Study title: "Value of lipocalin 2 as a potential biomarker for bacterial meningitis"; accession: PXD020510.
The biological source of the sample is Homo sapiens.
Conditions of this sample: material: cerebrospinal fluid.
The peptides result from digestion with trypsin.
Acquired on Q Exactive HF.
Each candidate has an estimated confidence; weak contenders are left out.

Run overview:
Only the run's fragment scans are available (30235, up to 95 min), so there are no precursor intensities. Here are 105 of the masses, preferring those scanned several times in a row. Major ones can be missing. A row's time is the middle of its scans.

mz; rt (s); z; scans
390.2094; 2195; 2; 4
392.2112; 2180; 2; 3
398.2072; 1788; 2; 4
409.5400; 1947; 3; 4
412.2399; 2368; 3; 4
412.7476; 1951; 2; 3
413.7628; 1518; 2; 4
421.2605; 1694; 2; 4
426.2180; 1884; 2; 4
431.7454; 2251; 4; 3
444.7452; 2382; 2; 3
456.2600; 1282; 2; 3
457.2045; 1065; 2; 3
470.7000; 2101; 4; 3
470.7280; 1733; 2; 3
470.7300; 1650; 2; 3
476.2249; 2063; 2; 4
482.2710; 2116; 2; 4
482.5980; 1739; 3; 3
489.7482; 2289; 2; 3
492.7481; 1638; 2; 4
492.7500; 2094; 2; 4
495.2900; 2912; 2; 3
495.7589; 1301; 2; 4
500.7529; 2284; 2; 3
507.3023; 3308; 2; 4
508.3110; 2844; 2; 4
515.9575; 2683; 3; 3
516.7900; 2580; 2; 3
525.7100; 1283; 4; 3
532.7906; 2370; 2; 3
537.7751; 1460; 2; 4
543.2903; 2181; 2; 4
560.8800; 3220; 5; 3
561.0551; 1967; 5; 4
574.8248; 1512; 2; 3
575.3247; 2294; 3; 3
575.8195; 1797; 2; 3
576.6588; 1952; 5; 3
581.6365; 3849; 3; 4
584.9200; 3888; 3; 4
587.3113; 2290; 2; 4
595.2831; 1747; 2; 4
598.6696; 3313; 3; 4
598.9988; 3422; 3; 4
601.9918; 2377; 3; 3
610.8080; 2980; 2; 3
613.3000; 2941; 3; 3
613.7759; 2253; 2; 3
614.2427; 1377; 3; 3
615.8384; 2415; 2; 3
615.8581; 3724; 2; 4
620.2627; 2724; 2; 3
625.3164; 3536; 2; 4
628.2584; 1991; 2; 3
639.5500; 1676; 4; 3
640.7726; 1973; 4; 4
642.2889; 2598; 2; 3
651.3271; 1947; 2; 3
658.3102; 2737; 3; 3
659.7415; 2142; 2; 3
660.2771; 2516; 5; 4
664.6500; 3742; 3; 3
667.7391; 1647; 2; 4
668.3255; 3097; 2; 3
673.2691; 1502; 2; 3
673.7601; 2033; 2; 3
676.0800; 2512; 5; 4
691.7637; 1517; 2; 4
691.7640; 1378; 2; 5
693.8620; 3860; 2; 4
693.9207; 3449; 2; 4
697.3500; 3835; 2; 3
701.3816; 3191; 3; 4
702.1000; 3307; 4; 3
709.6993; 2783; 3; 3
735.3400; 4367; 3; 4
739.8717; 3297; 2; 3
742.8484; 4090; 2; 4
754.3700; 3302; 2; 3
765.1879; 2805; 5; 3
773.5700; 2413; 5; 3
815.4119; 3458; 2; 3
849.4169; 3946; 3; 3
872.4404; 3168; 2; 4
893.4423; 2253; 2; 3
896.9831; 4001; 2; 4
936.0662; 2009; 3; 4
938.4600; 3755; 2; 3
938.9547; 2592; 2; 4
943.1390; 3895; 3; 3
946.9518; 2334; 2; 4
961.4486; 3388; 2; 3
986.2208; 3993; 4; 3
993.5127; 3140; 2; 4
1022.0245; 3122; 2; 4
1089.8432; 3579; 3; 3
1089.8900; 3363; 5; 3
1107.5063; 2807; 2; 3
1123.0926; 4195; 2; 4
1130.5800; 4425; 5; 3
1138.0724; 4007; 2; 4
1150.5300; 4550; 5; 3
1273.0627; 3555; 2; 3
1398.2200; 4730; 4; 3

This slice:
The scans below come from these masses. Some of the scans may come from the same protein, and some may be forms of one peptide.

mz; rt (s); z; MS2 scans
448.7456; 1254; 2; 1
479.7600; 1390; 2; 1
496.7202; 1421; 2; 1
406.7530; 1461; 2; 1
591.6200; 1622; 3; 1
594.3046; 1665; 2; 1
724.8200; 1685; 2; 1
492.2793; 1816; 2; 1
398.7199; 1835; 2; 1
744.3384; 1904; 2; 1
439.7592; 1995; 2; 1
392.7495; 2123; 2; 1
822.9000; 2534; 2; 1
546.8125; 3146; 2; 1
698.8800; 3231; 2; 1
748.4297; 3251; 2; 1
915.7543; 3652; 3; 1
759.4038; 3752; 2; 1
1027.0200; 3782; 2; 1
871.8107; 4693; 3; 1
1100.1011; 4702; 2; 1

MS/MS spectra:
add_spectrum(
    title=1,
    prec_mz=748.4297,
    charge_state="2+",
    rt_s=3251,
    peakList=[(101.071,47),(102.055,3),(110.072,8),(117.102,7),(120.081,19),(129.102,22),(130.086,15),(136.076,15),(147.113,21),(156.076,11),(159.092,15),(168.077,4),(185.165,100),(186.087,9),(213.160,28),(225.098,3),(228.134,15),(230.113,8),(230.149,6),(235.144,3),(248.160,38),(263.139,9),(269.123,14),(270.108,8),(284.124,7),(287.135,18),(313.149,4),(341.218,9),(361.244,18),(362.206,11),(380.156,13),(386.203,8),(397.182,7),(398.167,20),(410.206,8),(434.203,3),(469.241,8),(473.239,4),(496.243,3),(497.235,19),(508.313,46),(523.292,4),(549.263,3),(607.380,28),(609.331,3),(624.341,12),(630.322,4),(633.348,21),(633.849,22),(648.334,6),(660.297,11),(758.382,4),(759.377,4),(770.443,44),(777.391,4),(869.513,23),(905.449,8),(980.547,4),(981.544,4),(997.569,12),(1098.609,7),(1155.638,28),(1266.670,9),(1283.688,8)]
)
Potential peptides:
1. LVQGTQVYVFLTK: firm
Protein: Hemopexin (HPX, P02790)
Fragment matches:
185.165  a2
101.071  immonium Q
508.313  y4
770.443  y6
248.160  y2
607.380  y5
1155.638  y10
213.160  b2
869.513  y7
129.102  y1-H2O
633.849  y11-H2O 2+ M+1
147.113  y1
633.348  y11-H2O 2+
120.081  immonium F
361.244  y3
287.135  int. QGT
136.076  immonium Y
130.086  y1-NH3
228.134  int. VQ
269.123  int. QGT-H2O
997.569  y8
362.206  int. VYV
1266.670  y11-NH3
186.087  int. QG
263.139  int. VY
341.218  b3
410.206  int. YVF
386.203  int. VQGT
1283.688  y11
230.113  int. TQ
1098.609  y9
230.149  y2-H2O
523.292  int. YVFL
981.544  y8-NH3 M+1
980.547  y8-NH3
609.331  b6-H2O
235.144  int. VY-CO

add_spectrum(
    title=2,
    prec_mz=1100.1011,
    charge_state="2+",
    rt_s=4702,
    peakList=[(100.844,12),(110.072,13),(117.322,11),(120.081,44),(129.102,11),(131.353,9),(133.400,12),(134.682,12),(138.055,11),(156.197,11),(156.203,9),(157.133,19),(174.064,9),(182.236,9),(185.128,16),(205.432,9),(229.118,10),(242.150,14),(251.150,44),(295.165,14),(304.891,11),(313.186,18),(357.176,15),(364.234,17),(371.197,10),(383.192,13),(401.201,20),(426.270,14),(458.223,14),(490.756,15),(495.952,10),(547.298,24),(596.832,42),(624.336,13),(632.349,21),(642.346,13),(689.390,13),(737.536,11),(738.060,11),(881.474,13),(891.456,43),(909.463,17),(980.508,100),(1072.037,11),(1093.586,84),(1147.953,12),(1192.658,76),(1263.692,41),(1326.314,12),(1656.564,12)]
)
Potential peptides:
1. LHLETDSLALVALGALDTALY: good
Protein: Complement C4-B (C4B, P0C0L5) (or a close relative)
Fragment matches:
980.508  b9
1093.586  b10
1192.658  b11
251.150  b2
891.456  b8-H2O
596.832  b11 2+
1263.692  b12
547.298  b10 2+
632.349  b12 2+
401.201  int. ALDT
157.133  int. LA-CO
313.186  int. ALGA
364.234  b3
909.463  b8
185.128  int. LA
357.176  int. GALD
295.165  y2
242.150  int. ALG
881.474  a8
110.072  immonium H
229.118  int. LD

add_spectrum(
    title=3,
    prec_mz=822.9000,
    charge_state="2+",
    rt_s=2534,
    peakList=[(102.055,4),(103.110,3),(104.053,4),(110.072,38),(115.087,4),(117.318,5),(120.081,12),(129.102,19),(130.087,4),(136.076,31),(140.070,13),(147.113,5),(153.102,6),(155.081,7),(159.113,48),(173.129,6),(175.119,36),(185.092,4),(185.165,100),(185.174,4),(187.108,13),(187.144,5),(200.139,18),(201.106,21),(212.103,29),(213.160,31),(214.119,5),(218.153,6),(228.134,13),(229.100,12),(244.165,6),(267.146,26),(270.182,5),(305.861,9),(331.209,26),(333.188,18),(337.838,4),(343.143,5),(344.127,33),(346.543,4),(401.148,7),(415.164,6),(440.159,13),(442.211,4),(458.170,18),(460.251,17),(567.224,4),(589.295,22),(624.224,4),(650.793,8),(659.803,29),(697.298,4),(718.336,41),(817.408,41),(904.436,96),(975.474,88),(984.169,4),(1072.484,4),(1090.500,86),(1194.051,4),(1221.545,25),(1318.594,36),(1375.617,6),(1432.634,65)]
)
Potential peptides:
1. LVGGPMDASVEEEGVR: firm
Protein: Cystatin-C (CST3, P01034)
Fragment matches:
185.165  a2
904.436  y8
975.474  y9
1090.500  y10
1432.634  y14
159.113  int. SV-CO
718.336  y6
817.408  y7
175.119  y1
1318.594  y12
344.127  int. PMD
213.160  b2
659.803  y12 2+
212.103  int. GGP
331.209  y3
1221.545  y11
589.295  y5
201.106  int. PM-CO
460.251  y4
187.108  int. SV
229.100  int. PM
650.793  y12-H2O 2+
155.081  int. GP
401.148  int. GPMD
415.164  int. PMDA
1375.617  y13
343.143  int. GGPM
270.182  b3
214.119  int. VGG
1072.484  y10-H2O
104.053  immonium M
102.055  immonium E

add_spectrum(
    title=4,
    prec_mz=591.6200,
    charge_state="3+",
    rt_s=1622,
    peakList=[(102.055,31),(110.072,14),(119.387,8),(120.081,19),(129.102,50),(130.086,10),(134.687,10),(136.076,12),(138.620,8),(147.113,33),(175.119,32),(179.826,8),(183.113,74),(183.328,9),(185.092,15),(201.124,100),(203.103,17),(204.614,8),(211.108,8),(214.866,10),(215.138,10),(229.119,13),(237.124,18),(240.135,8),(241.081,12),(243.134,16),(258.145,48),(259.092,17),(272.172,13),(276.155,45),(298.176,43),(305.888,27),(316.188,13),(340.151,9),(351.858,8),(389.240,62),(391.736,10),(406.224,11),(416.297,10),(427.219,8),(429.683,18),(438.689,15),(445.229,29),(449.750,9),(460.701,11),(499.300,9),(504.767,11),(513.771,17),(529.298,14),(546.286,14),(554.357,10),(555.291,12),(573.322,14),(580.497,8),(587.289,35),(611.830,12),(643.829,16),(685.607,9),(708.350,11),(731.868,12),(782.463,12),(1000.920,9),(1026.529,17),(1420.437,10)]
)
Potential peptides:
1. EVEELM[+15.9949]EDTQHKLR: firm
Protein: Dickkopf-related protein 3 (DKK3, Q9UBP4)
Fragment matches:
201.124  a2
587.289  y9 2+
175.119  y1
102.055  a1
1026.529  y8
513.771  y8 2+
643.829  y10 2+
110.072  immonium H
229.119  b2
611.830  y10-CH4SO 2+
555.291  y9-CH4SO 2+
782.463  y6
708.350  y11 2+
504.767  y8-H2O 2+
416.297  y3
391.736  y6 2+
340.151  b3-H2O
211.108  b2-H2O

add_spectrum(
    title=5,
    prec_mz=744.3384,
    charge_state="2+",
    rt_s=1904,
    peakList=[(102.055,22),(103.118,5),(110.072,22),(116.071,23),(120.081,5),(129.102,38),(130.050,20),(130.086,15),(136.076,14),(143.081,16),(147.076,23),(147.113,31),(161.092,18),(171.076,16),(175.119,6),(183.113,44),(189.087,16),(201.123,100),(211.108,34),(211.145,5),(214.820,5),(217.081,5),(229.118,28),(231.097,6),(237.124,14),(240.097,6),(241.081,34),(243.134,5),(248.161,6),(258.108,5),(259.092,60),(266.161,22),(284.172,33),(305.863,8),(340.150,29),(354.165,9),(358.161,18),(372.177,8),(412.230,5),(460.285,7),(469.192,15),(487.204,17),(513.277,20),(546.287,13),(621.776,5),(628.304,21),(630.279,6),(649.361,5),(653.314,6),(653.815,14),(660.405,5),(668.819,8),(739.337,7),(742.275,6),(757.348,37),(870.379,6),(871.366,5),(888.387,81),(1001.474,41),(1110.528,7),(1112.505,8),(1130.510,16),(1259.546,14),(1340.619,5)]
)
Potential peptides:
1. EVEELMEDTQHK: firm
Protein: Dickkopf-related protein 3 (DKK3, Q9UBP4)
Fragment matches:
201.123  a2
888.387  y7
259.092  int. EE
1001.474  y8
129.102  y1-H2O
757.348  y6
211.108  b2-H2O
241.081  int. EE-H2O
284.172  y2
147.113  y1
340.150  b3-H2O
229.118  b2
102.055  a1
266.161  y2-H2O
110.072  immonium H
628.304  y5
513.277  y4
358.161  b3
487.204  b4
1130.510  y9
189.087  int. DT-CO
469.192  b4-H2O
130.086  y1-NH3
1259.546  y10
354.165  int. EEL-H2O
1112.505  y9-H2O
372.177  int. EEL
739.337  y6-H2O
630.279  y10 2+
870.379  y7-H2O
231.097  int. EE-CO
217.081  int. DT
871.366  y7-NH3
412.230  y3
1340.619  y11-H2O
243.134  int. EL

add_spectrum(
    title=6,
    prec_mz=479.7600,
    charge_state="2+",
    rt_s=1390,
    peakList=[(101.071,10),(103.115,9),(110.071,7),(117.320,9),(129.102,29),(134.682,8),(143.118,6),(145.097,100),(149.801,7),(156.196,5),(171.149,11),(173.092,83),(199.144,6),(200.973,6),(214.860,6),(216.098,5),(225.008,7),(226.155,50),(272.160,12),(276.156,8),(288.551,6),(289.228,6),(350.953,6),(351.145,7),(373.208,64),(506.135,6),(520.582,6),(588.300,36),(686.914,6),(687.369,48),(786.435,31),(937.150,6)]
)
Potential peptides:
1. TAVVTNPKE: firm
Protein: Transthyretin (TTR, P02766)
Fragment matches:
145.097  a2
173.092  b2
373.208  y3
226.155  int. PK
687.369  y6
588.300  y5
786.435  y7
272.160  b3
171.149  int. VV-CO
276.156  y2
199.144  int. VV
216.098  int. TN

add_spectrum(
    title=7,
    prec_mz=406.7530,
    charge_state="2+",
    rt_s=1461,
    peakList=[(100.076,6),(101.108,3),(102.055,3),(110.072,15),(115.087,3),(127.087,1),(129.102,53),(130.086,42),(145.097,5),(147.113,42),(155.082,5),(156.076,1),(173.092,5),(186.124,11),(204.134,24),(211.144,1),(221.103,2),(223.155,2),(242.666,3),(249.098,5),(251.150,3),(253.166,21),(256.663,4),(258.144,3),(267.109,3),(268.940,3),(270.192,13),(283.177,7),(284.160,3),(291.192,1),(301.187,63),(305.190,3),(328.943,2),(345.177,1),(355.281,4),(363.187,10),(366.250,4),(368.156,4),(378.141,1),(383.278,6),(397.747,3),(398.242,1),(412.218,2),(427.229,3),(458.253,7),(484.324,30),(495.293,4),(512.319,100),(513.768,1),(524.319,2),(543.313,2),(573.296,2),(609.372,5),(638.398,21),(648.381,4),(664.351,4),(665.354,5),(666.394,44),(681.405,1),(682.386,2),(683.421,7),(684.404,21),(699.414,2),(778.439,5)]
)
Potential peptides:
1. LRLEPGK: firm
Protein: Complement C4-B (C4B, P0C0L5) (or a close relative)
Fragment matches:
512.319  b4
301.187  y3
129.102  y1-H2O
666.394  b6
147.113  y1
130.086  y1-NH3
484.324  a4
204.134  y2
638.398  a6
253.166  b2-NH3
270.192  b2
186.124  y2-H2O
283.177  y3-H2O
383.278  b3
609.372  b5
155.082  int. PG
648.381  b6-H2O
366.250  b3-NH3
256.663  b4 2+
355.281  a3
495.293  b4-NH3
397.747  p-H2O 2+
101.108  immonium K
305.190  b5 2+
102.055  immonium E
284.160  y3-NH3
543.313  y5
412.218  y4-H2O
699.414  y6
682.386  y6-NH3
681.405  y6-H2O
127.087  int. PG-CO
398.242  p-NH3 2+

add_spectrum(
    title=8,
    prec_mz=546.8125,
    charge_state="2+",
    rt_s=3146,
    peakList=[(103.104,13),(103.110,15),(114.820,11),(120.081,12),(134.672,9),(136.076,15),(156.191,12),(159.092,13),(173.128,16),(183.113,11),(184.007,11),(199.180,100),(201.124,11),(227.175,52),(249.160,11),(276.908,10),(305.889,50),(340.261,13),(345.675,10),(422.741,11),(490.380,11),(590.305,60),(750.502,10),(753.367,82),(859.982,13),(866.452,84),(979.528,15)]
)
Potential peptides: unassigned

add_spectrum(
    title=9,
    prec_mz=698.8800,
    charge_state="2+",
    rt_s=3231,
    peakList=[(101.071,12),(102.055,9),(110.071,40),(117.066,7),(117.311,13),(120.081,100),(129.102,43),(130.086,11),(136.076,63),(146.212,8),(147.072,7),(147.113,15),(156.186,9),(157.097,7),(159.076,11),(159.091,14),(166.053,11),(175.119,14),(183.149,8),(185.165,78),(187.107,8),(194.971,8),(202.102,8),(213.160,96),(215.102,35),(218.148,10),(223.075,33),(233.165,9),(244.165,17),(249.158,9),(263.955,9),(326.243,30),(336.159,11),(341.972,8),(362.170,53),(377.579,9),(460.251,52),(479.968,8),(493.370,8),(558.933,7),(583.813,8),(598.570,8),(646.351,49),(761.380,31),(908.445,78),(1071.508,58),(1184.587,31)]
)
Potential peptides:
1. VLLYFDSVPTSR: firm
Protein: Complement C4-B (C4B, P0C0L5) (or a close relative)
Fragment matches:
120.081  immonium F
213.160  b2
185.165  a2
908.445  y8
136.076  immonium Y
1071.508  y9
460.251  y4
646.351  y6
761.380  y7
1184.587  y10
326.243  b3
175.119  y1
187.107  int. SV

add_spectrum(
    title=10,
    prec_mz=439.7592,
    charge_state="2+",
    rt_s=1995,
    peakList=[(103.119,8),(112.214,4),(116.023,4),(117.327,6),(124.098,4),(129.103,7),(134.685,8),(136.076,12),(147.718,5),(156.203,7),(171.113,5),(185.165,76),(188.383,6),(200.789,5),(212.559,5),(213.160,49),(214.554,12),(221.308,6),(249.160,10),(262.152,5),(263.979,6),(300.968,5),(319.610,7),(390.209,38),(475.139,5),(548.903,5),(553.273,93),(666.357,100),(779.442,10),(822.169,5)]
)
Potential peptides:
1. VILYNRT: firm
Protein: Neurofascin (NFASC, O94856)
Fragment matches:
666.357  y5
553.273  y4
185.165  a2
213.160  b2
390.209  y3
136.076  immonium Y
779.442  y6

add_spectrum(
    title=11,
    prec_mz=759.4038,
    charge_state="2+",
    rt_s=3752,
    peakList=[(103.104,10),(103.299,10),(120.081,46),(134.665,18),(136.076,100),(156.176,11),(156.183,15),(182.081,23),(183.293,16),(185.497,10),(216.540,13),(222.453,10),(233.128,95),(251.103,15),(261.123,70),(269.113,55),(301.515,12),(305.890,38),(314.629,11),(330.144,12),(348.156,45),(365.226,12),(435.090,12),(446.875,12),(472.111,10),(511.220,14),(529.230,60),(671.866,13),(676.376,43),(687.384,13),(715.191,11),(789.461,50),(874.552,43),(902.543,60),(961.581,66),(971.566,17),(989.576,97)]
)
Potential peptides:
1. RYTIAALLSPYSY: firm
Protein: Transthyretin (TTR, P02766)
Fragment matches:
136.076  immonium Y
989.576  b9
233.128  int. PY-CO
261.123  int. PY
961.581  a9
902.543  b8
529.230  y4
269.113  y2
789.461  b7
348.156  int. SPY
676.376  b6
874.552  a8
182.081  y1
971.566  b9-H2O
251.103  y2-H2O
511.220  y4-H2O
330.144  int. SPY-H2O

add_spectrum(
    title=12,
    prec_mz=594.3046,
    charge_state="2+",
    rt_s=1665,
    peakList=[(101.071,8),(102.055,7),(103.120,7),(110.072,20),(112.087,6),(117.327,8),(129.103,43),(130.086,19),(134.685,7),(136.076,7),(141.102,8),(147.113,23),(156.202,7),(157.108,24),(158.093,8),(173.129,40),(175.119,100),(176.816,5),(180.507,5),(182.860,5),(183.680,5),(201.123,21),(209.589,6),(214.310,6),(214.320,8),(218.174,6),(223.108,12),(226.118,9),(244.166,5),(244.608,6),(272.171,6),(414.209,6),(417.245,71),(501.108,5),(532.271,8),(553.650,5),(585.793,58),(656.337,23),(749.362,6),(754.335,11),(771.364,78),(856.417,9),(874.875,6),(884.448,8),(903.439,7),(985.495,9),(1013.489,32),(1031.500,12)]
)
Potential peptides:
1. RQELEDLER: firm
Protein: Dickkopf-related protein 3 (DKK3, Q9UBP4)
Fragment matches:
175.119  y1
771.364  b6
417.245  y3
585.793  p-NH3 2+
1013.489  b8
157.108  y1-H2O
656.337  b5
1031.500  y8
754.335  b6-NH3
985.495  a8
884.448  b7
158.093  y1-NH3
101.071  immonium Q
532.271  y4
102.055  immonium E
903.439  y7
414.209  b3
112.087  immonium R-NH3

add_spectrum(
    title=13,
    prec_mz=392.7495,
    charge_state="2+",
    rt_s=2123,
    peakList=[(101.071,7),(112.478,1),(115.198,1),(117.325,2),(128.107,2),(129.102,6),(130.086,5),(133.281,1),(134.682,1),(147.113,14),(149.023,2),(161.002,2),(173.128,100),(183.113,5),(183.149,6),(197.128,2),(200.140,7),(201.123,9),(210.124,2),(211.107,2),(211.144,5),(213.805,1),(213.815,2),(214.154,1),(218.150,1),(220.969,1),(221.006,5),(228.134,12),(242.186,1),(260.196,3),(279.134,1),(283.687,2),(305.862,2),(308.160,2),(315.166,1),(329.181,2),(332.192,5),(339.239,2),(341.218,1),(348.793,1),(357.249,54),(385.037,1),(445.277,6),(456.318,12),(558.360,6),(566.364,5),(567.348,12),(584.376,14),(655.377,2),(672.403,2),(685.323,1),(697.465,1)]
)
Potential peptides:
1. SLQVPLK: firm
Protein: Complement C4-B (C4B, P0C0L5) (or a close relative)
Fragment matches:
173.128  a2
357.249  y3
584.376  y5
147.113  y1
228.134  int. QV
456.318  y4
567.348  y5-NH3
201.123  b2
200.140  int. QV-CO
101.071  immonium Q
129.102  y1-H2O
183.149  int. PL-CO
183.113  b2-H2O
211.144  int. PL
130.086  y1-NH3
260.196  y2
339.239  y3-H2O
329.181  b3
197.128  int. VP
697.465  y6
242.186  y2-H2O
341.218  int. LQV

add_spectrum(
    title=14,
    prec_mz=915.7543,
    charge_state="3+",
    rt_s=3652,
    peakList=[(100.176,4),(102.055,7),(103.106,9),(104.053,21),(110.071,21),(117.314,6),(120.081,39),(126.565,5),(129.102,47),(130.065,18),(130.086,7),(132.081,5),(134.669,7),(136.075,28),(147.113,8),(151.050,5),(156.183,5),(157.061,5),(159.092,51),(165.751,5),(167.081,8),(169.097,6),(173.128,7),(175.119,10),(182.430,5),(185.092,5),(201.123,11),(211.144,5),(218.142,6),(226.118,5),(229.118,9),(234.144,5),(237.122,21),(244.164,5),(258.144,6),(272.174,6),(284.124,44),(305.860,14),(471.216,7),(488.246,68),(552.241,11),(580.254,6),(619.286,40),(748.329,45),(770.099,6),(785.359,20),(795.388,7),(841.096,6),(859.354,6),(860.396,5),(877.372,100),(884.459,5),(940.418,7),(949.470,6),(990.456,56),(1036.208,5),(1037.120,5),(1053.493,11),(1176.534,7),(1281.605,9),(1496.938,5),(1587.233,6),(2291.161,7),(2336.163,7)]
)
Potential peptides:
1. DLEGHPQYLLDSNSWIEEMPSER: firm
Protein: Complement C4-B (C4B, P0C0L5) (or a close relative)
Fragment matches:
877.372  y7
488.246  y4
990.456  y8
159.092  immonium W
748.329  y6
619.286  y5
136.075  immonium Y
104.053  immonium M
110.071  immonium H
785.359  b14 2+
201.123  a2
552.241  b5
1053.493  b9
175.119  y1
1281.605  b11
229.118  b2
167.081  int. PS-H2O
940.418  b8
102.055  immonium E
1176.534  y9
471.216  y4-NH3
859.354  y7-H2O
580.254  y9-NH3 2+
226.118  int. PQ
185.092  int. PS

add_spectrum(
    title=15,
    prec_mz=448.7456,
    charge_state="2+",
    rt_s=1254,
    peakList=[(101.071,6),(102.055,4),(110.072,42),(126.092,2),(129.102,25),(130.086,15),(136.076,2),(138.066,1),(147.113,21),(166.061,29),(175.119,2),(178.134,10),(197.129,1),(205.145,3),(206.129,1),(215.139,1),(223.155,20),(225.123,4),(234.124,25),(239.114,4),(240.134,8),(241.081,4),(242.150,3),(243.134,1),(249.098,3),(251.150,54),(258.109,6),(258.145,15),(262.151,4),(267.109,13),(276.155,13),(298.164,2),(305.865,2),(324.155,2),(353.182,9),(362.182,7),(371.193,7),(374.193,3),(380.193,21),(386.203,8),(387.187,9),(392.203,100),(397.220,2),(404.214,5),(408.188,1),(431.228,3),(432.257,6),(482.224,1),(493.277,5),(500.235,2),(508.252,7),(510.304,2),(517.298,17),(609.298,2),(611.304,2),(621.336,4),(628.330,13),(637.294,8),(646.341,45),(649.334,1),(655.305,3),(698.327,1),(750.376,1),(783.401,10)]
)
Potential peptides:
1. LHELQEK: firm
Protein: Apolipoprotein A-I (APOA1, P02647)
Fragment matches:
392.203  y6 2+
251.150  b2
646.341  y5
110.072  immonium H
129.102  y1-H2O
380.193  b3
147.113  y1
223.155  a2
517.298  y4
130.086  y1-NH3
258.145  y2-H2O
267.109  int. HE
628.330  y5-H2O
276.155  y2
783.401  y6
387.187  y3-NH3
353.182  int. ELQ-H2O
386.203  y3-H2O
508.252  int. HELQ
371.193  int. ELQ
362.182  b3-H2O
101.071  immonium Q
258.109  int. QE
404.214  y3
493.277  b4
225.123  int. EL-H2O
239.114  int. HE-CO
102.055  immonium E
621.336  b5
242.150  int. LQ
249.098  int. HE-H2O
500.235  int. ELQE
750.376  b6
215.139  int. EL-CO
243.134  int. EL

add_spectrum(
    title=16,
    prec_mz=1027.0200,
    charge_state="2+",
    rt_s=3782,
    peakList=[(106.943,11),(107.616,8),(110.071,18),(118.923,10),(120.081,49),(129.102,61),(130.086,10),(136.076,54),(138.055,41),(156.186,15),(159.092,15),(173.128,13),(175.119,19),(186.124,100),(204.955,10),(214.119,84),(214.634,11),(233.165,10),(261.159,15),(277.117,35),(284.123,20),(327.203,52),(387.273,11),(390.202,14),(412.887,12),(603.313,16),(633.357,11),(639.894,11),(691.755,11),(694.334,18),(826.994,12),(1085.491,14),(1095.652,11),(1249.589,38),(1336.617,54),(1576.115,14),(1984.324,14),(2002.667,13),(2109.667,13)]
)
Potential peptides: not identified

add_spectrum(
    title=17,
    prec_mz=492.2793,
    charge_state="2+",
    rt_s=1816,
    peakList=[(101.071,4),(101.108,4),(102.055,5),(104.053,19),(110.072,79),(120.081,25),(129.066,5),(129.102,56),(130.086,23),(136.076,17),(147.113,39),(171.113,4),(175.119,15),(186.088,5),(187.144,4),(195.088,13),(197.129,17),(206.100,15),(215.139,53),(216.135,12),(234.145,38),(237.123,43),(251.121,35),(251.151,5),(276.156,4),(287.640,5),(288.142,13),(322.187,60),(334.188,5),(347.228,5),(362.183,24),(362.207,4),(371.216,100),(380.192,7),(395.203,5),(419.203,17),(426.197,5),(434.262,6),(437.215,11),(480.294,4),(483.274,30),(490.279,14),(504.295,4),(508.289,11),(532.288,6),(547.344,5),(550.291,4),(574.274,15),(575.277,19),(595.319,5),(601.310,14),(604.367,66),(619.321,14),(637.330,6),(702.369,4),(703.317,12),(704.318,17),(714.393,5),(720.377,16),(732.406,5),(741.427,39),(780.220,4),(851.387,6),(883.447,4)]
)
Potential peptides:
1. EIHGLSLSK: firm
Protein: Complement C4-B (C4B, P0C0L5) (or a close relative)
Fragment matches:
371.216  y7 2+
110.072  immonium H
604.367  y6
129.102  y1-H2O
215.139  a2
741.427  y7
147.113  y1
234.145  y2
483.274  p-H2O 2+
362.183  b3-H2O
130.086  y1-NH3
419.203  b4-H2O
619.321  b6-H2O
195.088  int. HG
216.135  y2-H2O
437.215  b4
380.192  b3
637.330  b6
532.288  b5-H2O
434.262  y4
732.406  b7-H2O
251.151  int. IH
547.344  y5
347.228  y3
395.203  int. HGLS
102.055  a1
362.207  y7-H2O 2+
171.113  int. GL
101.108  immonium K

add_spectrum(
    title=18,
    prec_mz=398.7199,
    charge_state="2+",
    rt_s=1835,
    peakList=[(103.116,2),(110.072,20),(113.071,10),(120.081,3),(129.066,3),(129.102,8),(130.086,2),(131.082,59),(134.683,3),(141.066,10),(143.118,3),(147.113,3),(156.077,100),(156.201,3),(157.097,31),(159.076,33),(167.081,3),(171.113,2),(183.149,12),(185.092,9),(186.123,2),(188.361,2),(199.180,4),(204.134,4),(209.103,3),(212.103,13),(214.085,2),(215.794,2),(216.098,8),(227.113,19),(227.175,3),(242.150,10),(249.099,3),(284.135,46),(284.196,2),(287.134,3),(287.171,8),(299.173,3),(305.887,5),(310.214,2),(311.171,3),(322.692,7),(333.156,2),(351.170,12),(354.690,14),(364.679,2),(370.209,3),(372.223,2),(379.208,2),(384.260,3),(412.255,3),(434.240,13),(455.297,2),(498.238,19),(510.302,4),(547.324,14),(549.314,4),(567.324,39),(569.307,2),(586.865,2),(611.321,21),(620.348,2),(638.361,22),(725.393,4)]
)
Potential peptides:
1. ASAGLLGAH: firm
Protein: Complement C4-B (C4B, P0C0L5) (or a close relative)
Fragment matches:
156.077  y1
131.082  a2
284.135  y3
567.324  y6
159.076  b2
638.361  y7
110.072  immonium H
227.113  y2
212.103  b3-H2O
141.066  b2-H2O
242.150  int. AGL
216.098  int. SAG
510.302  y5
725.393  y8
199.180  int. LL-CO
287.134  b4
129.066  int. AG
143.118  int. GL-CO
209.103  y2-H2O
227.175  int. LL
379.208  y4-H2O
284.196  int. GLL
171.113  int. GL

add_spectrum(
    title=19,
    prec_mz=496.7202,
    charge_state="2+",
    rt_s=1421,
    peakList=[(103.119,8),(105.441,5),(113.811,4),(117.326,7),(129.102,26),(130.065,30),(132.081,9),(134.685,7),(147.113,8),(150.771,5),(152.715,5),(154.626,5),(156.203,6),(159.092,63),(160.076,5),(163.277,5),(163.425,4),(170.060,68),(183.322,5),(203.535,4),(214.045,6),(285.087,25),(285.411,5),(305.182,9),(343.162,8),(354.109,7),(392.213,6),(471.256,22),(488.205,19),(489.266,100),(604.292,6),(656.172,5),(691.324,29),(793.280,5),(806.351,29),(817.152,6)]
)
Potential peptides:
1. WDSDPSGTK: firm
Protein: Amyloid-beta precursor protein (APP, P05067)
Fragment matches:
489.266  y5
159.092  immonium W
806.351  y8
691.324  y7
129.102  y1-H2O
471.256  y5-H2O
488.205  p-NH3 2+
305.182  y3
343.162  int. PSGT
147.113  y1
604.292  y6
392.213  y4

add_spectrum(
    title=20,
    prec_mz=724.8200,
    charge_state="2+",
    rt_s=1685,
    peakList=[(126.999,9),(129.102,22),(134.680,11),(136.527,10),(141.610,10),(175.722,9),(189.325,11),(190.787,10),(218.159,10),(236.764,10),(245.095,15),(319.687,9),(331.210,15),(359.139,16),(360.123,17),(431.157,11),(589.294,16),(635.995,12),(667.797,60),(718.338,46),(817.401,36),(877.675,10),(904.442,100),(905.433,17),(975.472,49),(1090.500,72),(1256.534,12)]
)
Relative to scan 3, this peptide measures about 196.16 Da lighter. The peaks in common include scan 3's y3, y5, y6, y7, y8, y9 and y10.
Potential peptides:
1. GGPM[+15.9949]DASVEEEGVR: good
2. GGP[+15.9949]MDASVEEEGVR: speculative
Protein: Cystatin-C (CST3, P01034)
Fragment matches for the leading candidate:
904.442  y8
1090.500  y10
667.797  y12 2+
975.472  y9
718.338  y6
817.401  y7
360.123  int. PM[+15.9949]D
589.294  y5
359.139  b4
245.095  int. PM[+15.9949]
331.210  y3
431.157  int. PM[+15.9949]DA

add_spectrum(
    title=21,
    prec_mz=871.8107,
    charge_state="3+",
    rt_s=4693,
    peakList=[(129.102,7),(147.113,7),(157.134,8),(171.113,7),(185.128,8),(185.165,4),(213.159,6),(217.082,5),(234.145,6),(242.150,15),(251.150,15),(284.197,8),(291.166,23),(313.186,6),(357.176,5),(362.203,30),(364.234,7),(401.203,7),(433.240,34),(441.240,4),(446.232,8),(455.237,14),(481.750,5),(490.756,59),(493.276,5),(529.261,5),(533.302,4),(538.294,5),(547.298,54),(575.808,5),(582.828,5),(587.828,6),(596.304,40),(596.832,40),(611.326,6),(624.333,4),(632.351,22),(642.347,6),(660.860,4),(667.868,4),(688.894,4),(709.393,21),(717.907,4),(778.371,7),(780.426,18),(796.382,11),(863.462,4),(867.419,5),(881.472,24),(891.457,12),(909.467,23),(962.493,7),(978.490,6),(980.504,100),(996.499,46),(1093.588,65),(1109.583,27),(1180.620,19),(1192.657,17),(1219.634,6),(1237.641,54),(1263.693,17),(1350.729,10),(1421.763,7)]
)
Against scan 2, the neutral mass is about 414.22 Da heavier. Recurring here: that scan's b8, b9, b10, b10 2+, b11, b11 2+, b12 and b12 2+. Shifted by that mass: that scan's y2 to 709.393 (y7 here).
Potential peptides:
1. LHLETDSLALVALGALDTALYAAGSK: firm
Protein: Complement C4-B (C4B, P0C0L5) (or a close relative)
Fragment matches:
980.504  b9
1093.588  b10
490.756  b9 2+
1237.641  y13
547.298  b10 2+
996.499  y10
596.832  b11 2+
596.304  y6
433.240  y5
362.203  y4
1109.583  y11
881.472  y9
291.166  y3
909.467  b8
632.351  b12 2+
709.393  y7
1180.620  y12
780.426  y8
1192.657  b11
1263.693  b12
251.150  b2
242.150  int. ALG
455.237  b8 2+
891.457  b8-H2O
796.382  b7
1350.729  y14
185.128  int. LA
157.134  int. LA-CO
446.232  b8-H2O 2+
284.197  int. ALV
1421.763  y15
171.113  int. VA
147.113  y1
129.102  y1-H2O
778.371  b7-H2O
401.203  int. ALDT
364.234  b3
962.493  b9-H2O
234.145  y2
978.490  y10-H2O
313.186  int. ALGA
1219.634  y13-H2O
587.828  b11-H2O 2+
213.159  int. LV
357.176  int. GALD
481.750  b9-H2O 2+
538.294  b10-H2O 2+
493.276  b4
217.082  int. TD
863.462  y9-H2O
441.240  y9 2+
688.894  b13 2+
185.165  int. LV-CO

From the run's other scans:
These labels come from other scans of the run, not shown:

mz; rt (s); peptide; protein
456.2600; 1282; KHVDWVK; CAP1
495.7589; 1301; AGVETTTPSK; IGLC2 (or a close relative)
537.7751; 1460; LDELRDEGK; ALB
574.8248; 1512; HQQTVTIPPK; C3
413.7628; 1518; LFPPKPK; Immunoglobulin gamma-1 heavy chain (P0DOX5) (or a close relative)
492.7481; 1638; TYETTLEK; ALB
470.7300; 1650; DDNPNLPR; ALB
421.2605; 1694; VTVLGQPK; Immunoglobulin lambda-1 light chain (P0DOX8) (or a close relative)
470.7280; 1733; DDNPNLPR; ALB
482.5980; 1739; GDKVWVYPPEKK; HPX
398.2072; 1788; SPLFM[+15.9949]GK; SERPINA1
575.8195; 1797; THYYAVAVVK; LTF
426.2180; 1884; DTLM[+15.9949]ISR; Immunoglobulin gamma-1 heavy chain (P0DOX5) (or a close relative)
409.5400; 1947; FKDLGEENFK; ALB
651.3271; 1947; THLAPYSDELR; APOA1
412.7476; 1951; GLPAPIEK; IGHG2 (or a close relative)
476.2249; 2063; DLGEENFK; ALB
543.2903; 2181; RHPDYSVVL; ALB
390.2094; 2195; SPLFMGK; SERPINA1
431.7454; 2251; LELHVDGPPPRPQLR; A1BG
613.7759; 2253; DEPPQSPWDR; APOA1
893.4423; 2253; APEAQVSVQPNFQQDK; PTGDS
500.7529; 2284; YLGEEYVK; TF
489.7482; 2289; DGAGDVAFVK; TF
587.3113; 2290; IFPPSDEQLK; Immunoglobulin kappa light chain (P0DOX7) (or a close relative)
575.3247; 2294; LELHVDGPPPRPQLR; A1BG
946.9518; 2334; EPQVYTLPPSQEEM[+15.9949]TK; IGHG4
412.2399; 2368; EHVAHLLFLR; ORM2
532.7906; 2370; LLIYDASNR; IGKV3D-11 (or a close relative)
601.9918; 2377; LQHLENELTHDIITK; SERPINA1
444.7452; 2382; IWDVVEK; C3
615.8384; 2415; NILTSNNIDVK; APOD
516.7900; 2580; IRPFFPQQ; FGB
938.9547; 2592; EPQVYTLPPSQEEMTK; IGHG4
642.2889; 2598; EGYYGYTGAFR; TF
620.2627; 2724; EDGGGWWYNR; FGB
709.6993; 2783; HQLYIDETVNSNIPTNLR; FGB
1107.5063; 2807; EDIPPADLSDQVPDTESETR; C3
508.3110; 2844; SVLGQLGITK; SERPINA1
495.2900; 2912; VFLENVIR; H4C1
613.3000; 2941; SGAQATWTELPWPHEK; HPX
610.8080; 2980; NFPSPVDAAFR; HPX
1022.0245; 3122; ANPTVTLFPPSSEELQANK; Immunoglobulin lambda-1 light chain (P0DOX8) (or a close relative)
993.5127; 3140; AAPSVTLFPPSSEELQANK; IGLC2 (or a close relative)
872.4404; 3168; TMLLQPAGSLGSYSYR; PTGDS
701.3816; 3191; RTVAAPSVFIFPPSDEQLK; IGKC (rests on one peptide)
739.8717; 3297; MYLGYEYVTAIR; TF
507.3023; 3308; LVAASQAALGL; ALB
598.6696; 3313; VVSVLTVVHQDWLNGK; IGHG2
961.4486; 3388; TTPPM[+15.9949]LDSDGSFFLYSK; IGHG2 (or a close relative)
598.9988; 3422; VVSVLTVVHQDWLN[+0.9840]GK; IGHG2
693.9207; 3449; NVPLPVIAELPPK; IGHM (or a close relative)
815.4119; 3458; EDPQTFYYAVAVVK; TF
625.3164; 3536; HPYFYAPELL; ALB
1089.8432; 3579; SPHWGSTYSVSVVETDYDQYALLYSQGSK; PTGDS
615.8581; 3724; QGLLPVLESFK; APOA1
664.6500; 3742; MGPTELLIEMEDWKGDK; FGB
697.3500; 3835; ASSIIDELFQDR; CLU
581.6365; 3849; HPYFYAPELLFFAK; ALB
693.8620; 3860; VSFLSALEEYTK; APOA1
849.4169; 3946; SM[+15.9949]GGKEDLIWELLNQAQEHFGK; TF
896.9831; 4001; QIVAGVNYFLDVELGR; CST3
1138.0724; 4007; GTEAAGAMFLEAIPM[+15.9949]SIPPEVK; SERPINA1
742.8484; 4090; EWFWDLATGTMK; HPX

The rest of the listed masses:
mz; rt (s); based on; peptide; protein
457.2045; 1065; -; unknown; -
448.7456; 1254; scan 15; LHELQEK; APOA1
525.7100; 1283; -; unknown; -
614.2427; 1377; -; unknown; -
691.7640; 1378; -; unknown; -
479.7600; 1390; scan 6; TAVVTNPKE; TTR
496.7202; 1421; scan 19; WDSDPSGTK; APP
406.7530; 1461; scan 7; LRLEPGK; C4B (or a close relative)
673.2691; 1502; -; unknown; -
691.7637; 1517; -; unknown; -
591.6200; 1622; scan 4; EVEELM[+15.9949]EDTQHKLR; DKK3
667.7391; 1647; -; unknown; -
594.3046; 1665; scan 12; RQELEDLER; DKK3
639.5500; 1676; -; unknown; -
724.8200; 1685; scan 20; GGPM[+15.9949]DASVEEEGVR (site uncertain); CST3
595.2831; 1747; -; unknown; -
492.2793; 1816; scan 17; EIHGLSLSK; C4B (or a close relative)
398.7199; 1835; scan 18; ASAGLLGAH; C4B (or a close relative)
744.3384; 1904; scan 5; EVEELMEDTQHK; DKK3
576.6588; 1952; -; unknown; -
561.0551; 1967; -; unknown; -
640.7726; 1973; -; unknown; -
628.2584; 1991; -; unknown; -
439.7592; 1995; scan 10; VILYNRT; NFASC
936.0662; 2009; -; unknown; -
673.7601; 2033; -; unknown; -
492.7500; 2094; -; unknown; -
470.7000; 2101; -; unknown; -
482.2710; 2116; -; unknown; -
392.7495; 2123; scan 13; SLQVPLK; C4B (or a close relative)
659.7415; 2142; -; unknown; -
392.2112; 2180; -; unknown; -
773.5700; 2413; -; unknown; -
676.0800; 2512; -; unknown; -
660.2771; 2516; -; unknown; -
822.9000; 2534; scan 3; LVGGPMDASVEEEGVR; CST3
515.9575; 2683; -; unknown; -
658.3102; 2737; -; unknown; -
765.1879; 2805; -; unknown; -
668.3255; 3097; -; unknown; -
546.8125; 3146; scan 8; unknown; -
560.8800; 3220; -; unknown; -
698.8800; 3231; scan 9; VLLYFDSVPTSR; C4B (or a close relative)
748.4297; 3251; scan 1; LVQGTQVYVFLTK; HPX
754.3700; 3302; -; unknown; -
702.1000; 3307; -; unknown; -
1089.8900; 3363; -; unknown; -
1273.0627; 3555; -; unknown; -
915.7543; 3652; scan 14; DLEGHPQYLLDSNSWIEEMPSER; C4B (or a close relative)
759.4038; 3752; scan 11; RYTIAALLSPYSY; TTR
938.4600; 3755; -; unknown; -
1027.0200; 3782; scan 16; unknown; -
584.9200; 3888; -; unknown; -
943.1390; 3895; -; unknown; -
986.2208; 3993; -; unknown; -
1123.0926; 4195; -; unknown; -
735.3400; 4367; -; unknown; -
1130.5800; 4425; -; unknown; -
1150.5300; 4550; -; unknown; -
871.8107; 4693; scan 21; LHLETDSLALVALGALDTALYAAGSK; C4B (or a close relative)
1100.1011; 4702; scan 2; LHLETDSLALVALGALDTALY; C4B (or a close relative)
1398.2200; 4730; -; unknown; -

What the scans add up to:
- Scans 2, 7, 9, 13, 14, 17, 18 and 21: 8 peptides of Complement C4-B (C4B, P0C0L5). These scans cover residues 86-92, 589-614, 807-815, 1183-1191, 1522-1533, 1675-1681 and 1694-1716 of its 1744 residues. Each could also come from a close relative.
- Scans 3 and 20: 2 peptides of Cystatin-C (CST3, P01034). These scans cover residues 35-50 of its 146 residues.
- Scans 4, 5 and 12: 3 peptides of Dickkopf-related protein 3 (DKK3, Q9UBP4). These scans cover residues 53-66 and 318-326 of its 350 residues.
- Scans 6 and 11: 2 peptides of Transthyretin (TTR, P02766). These scans cover residues 124-136 and 139-147 of its 147 residues.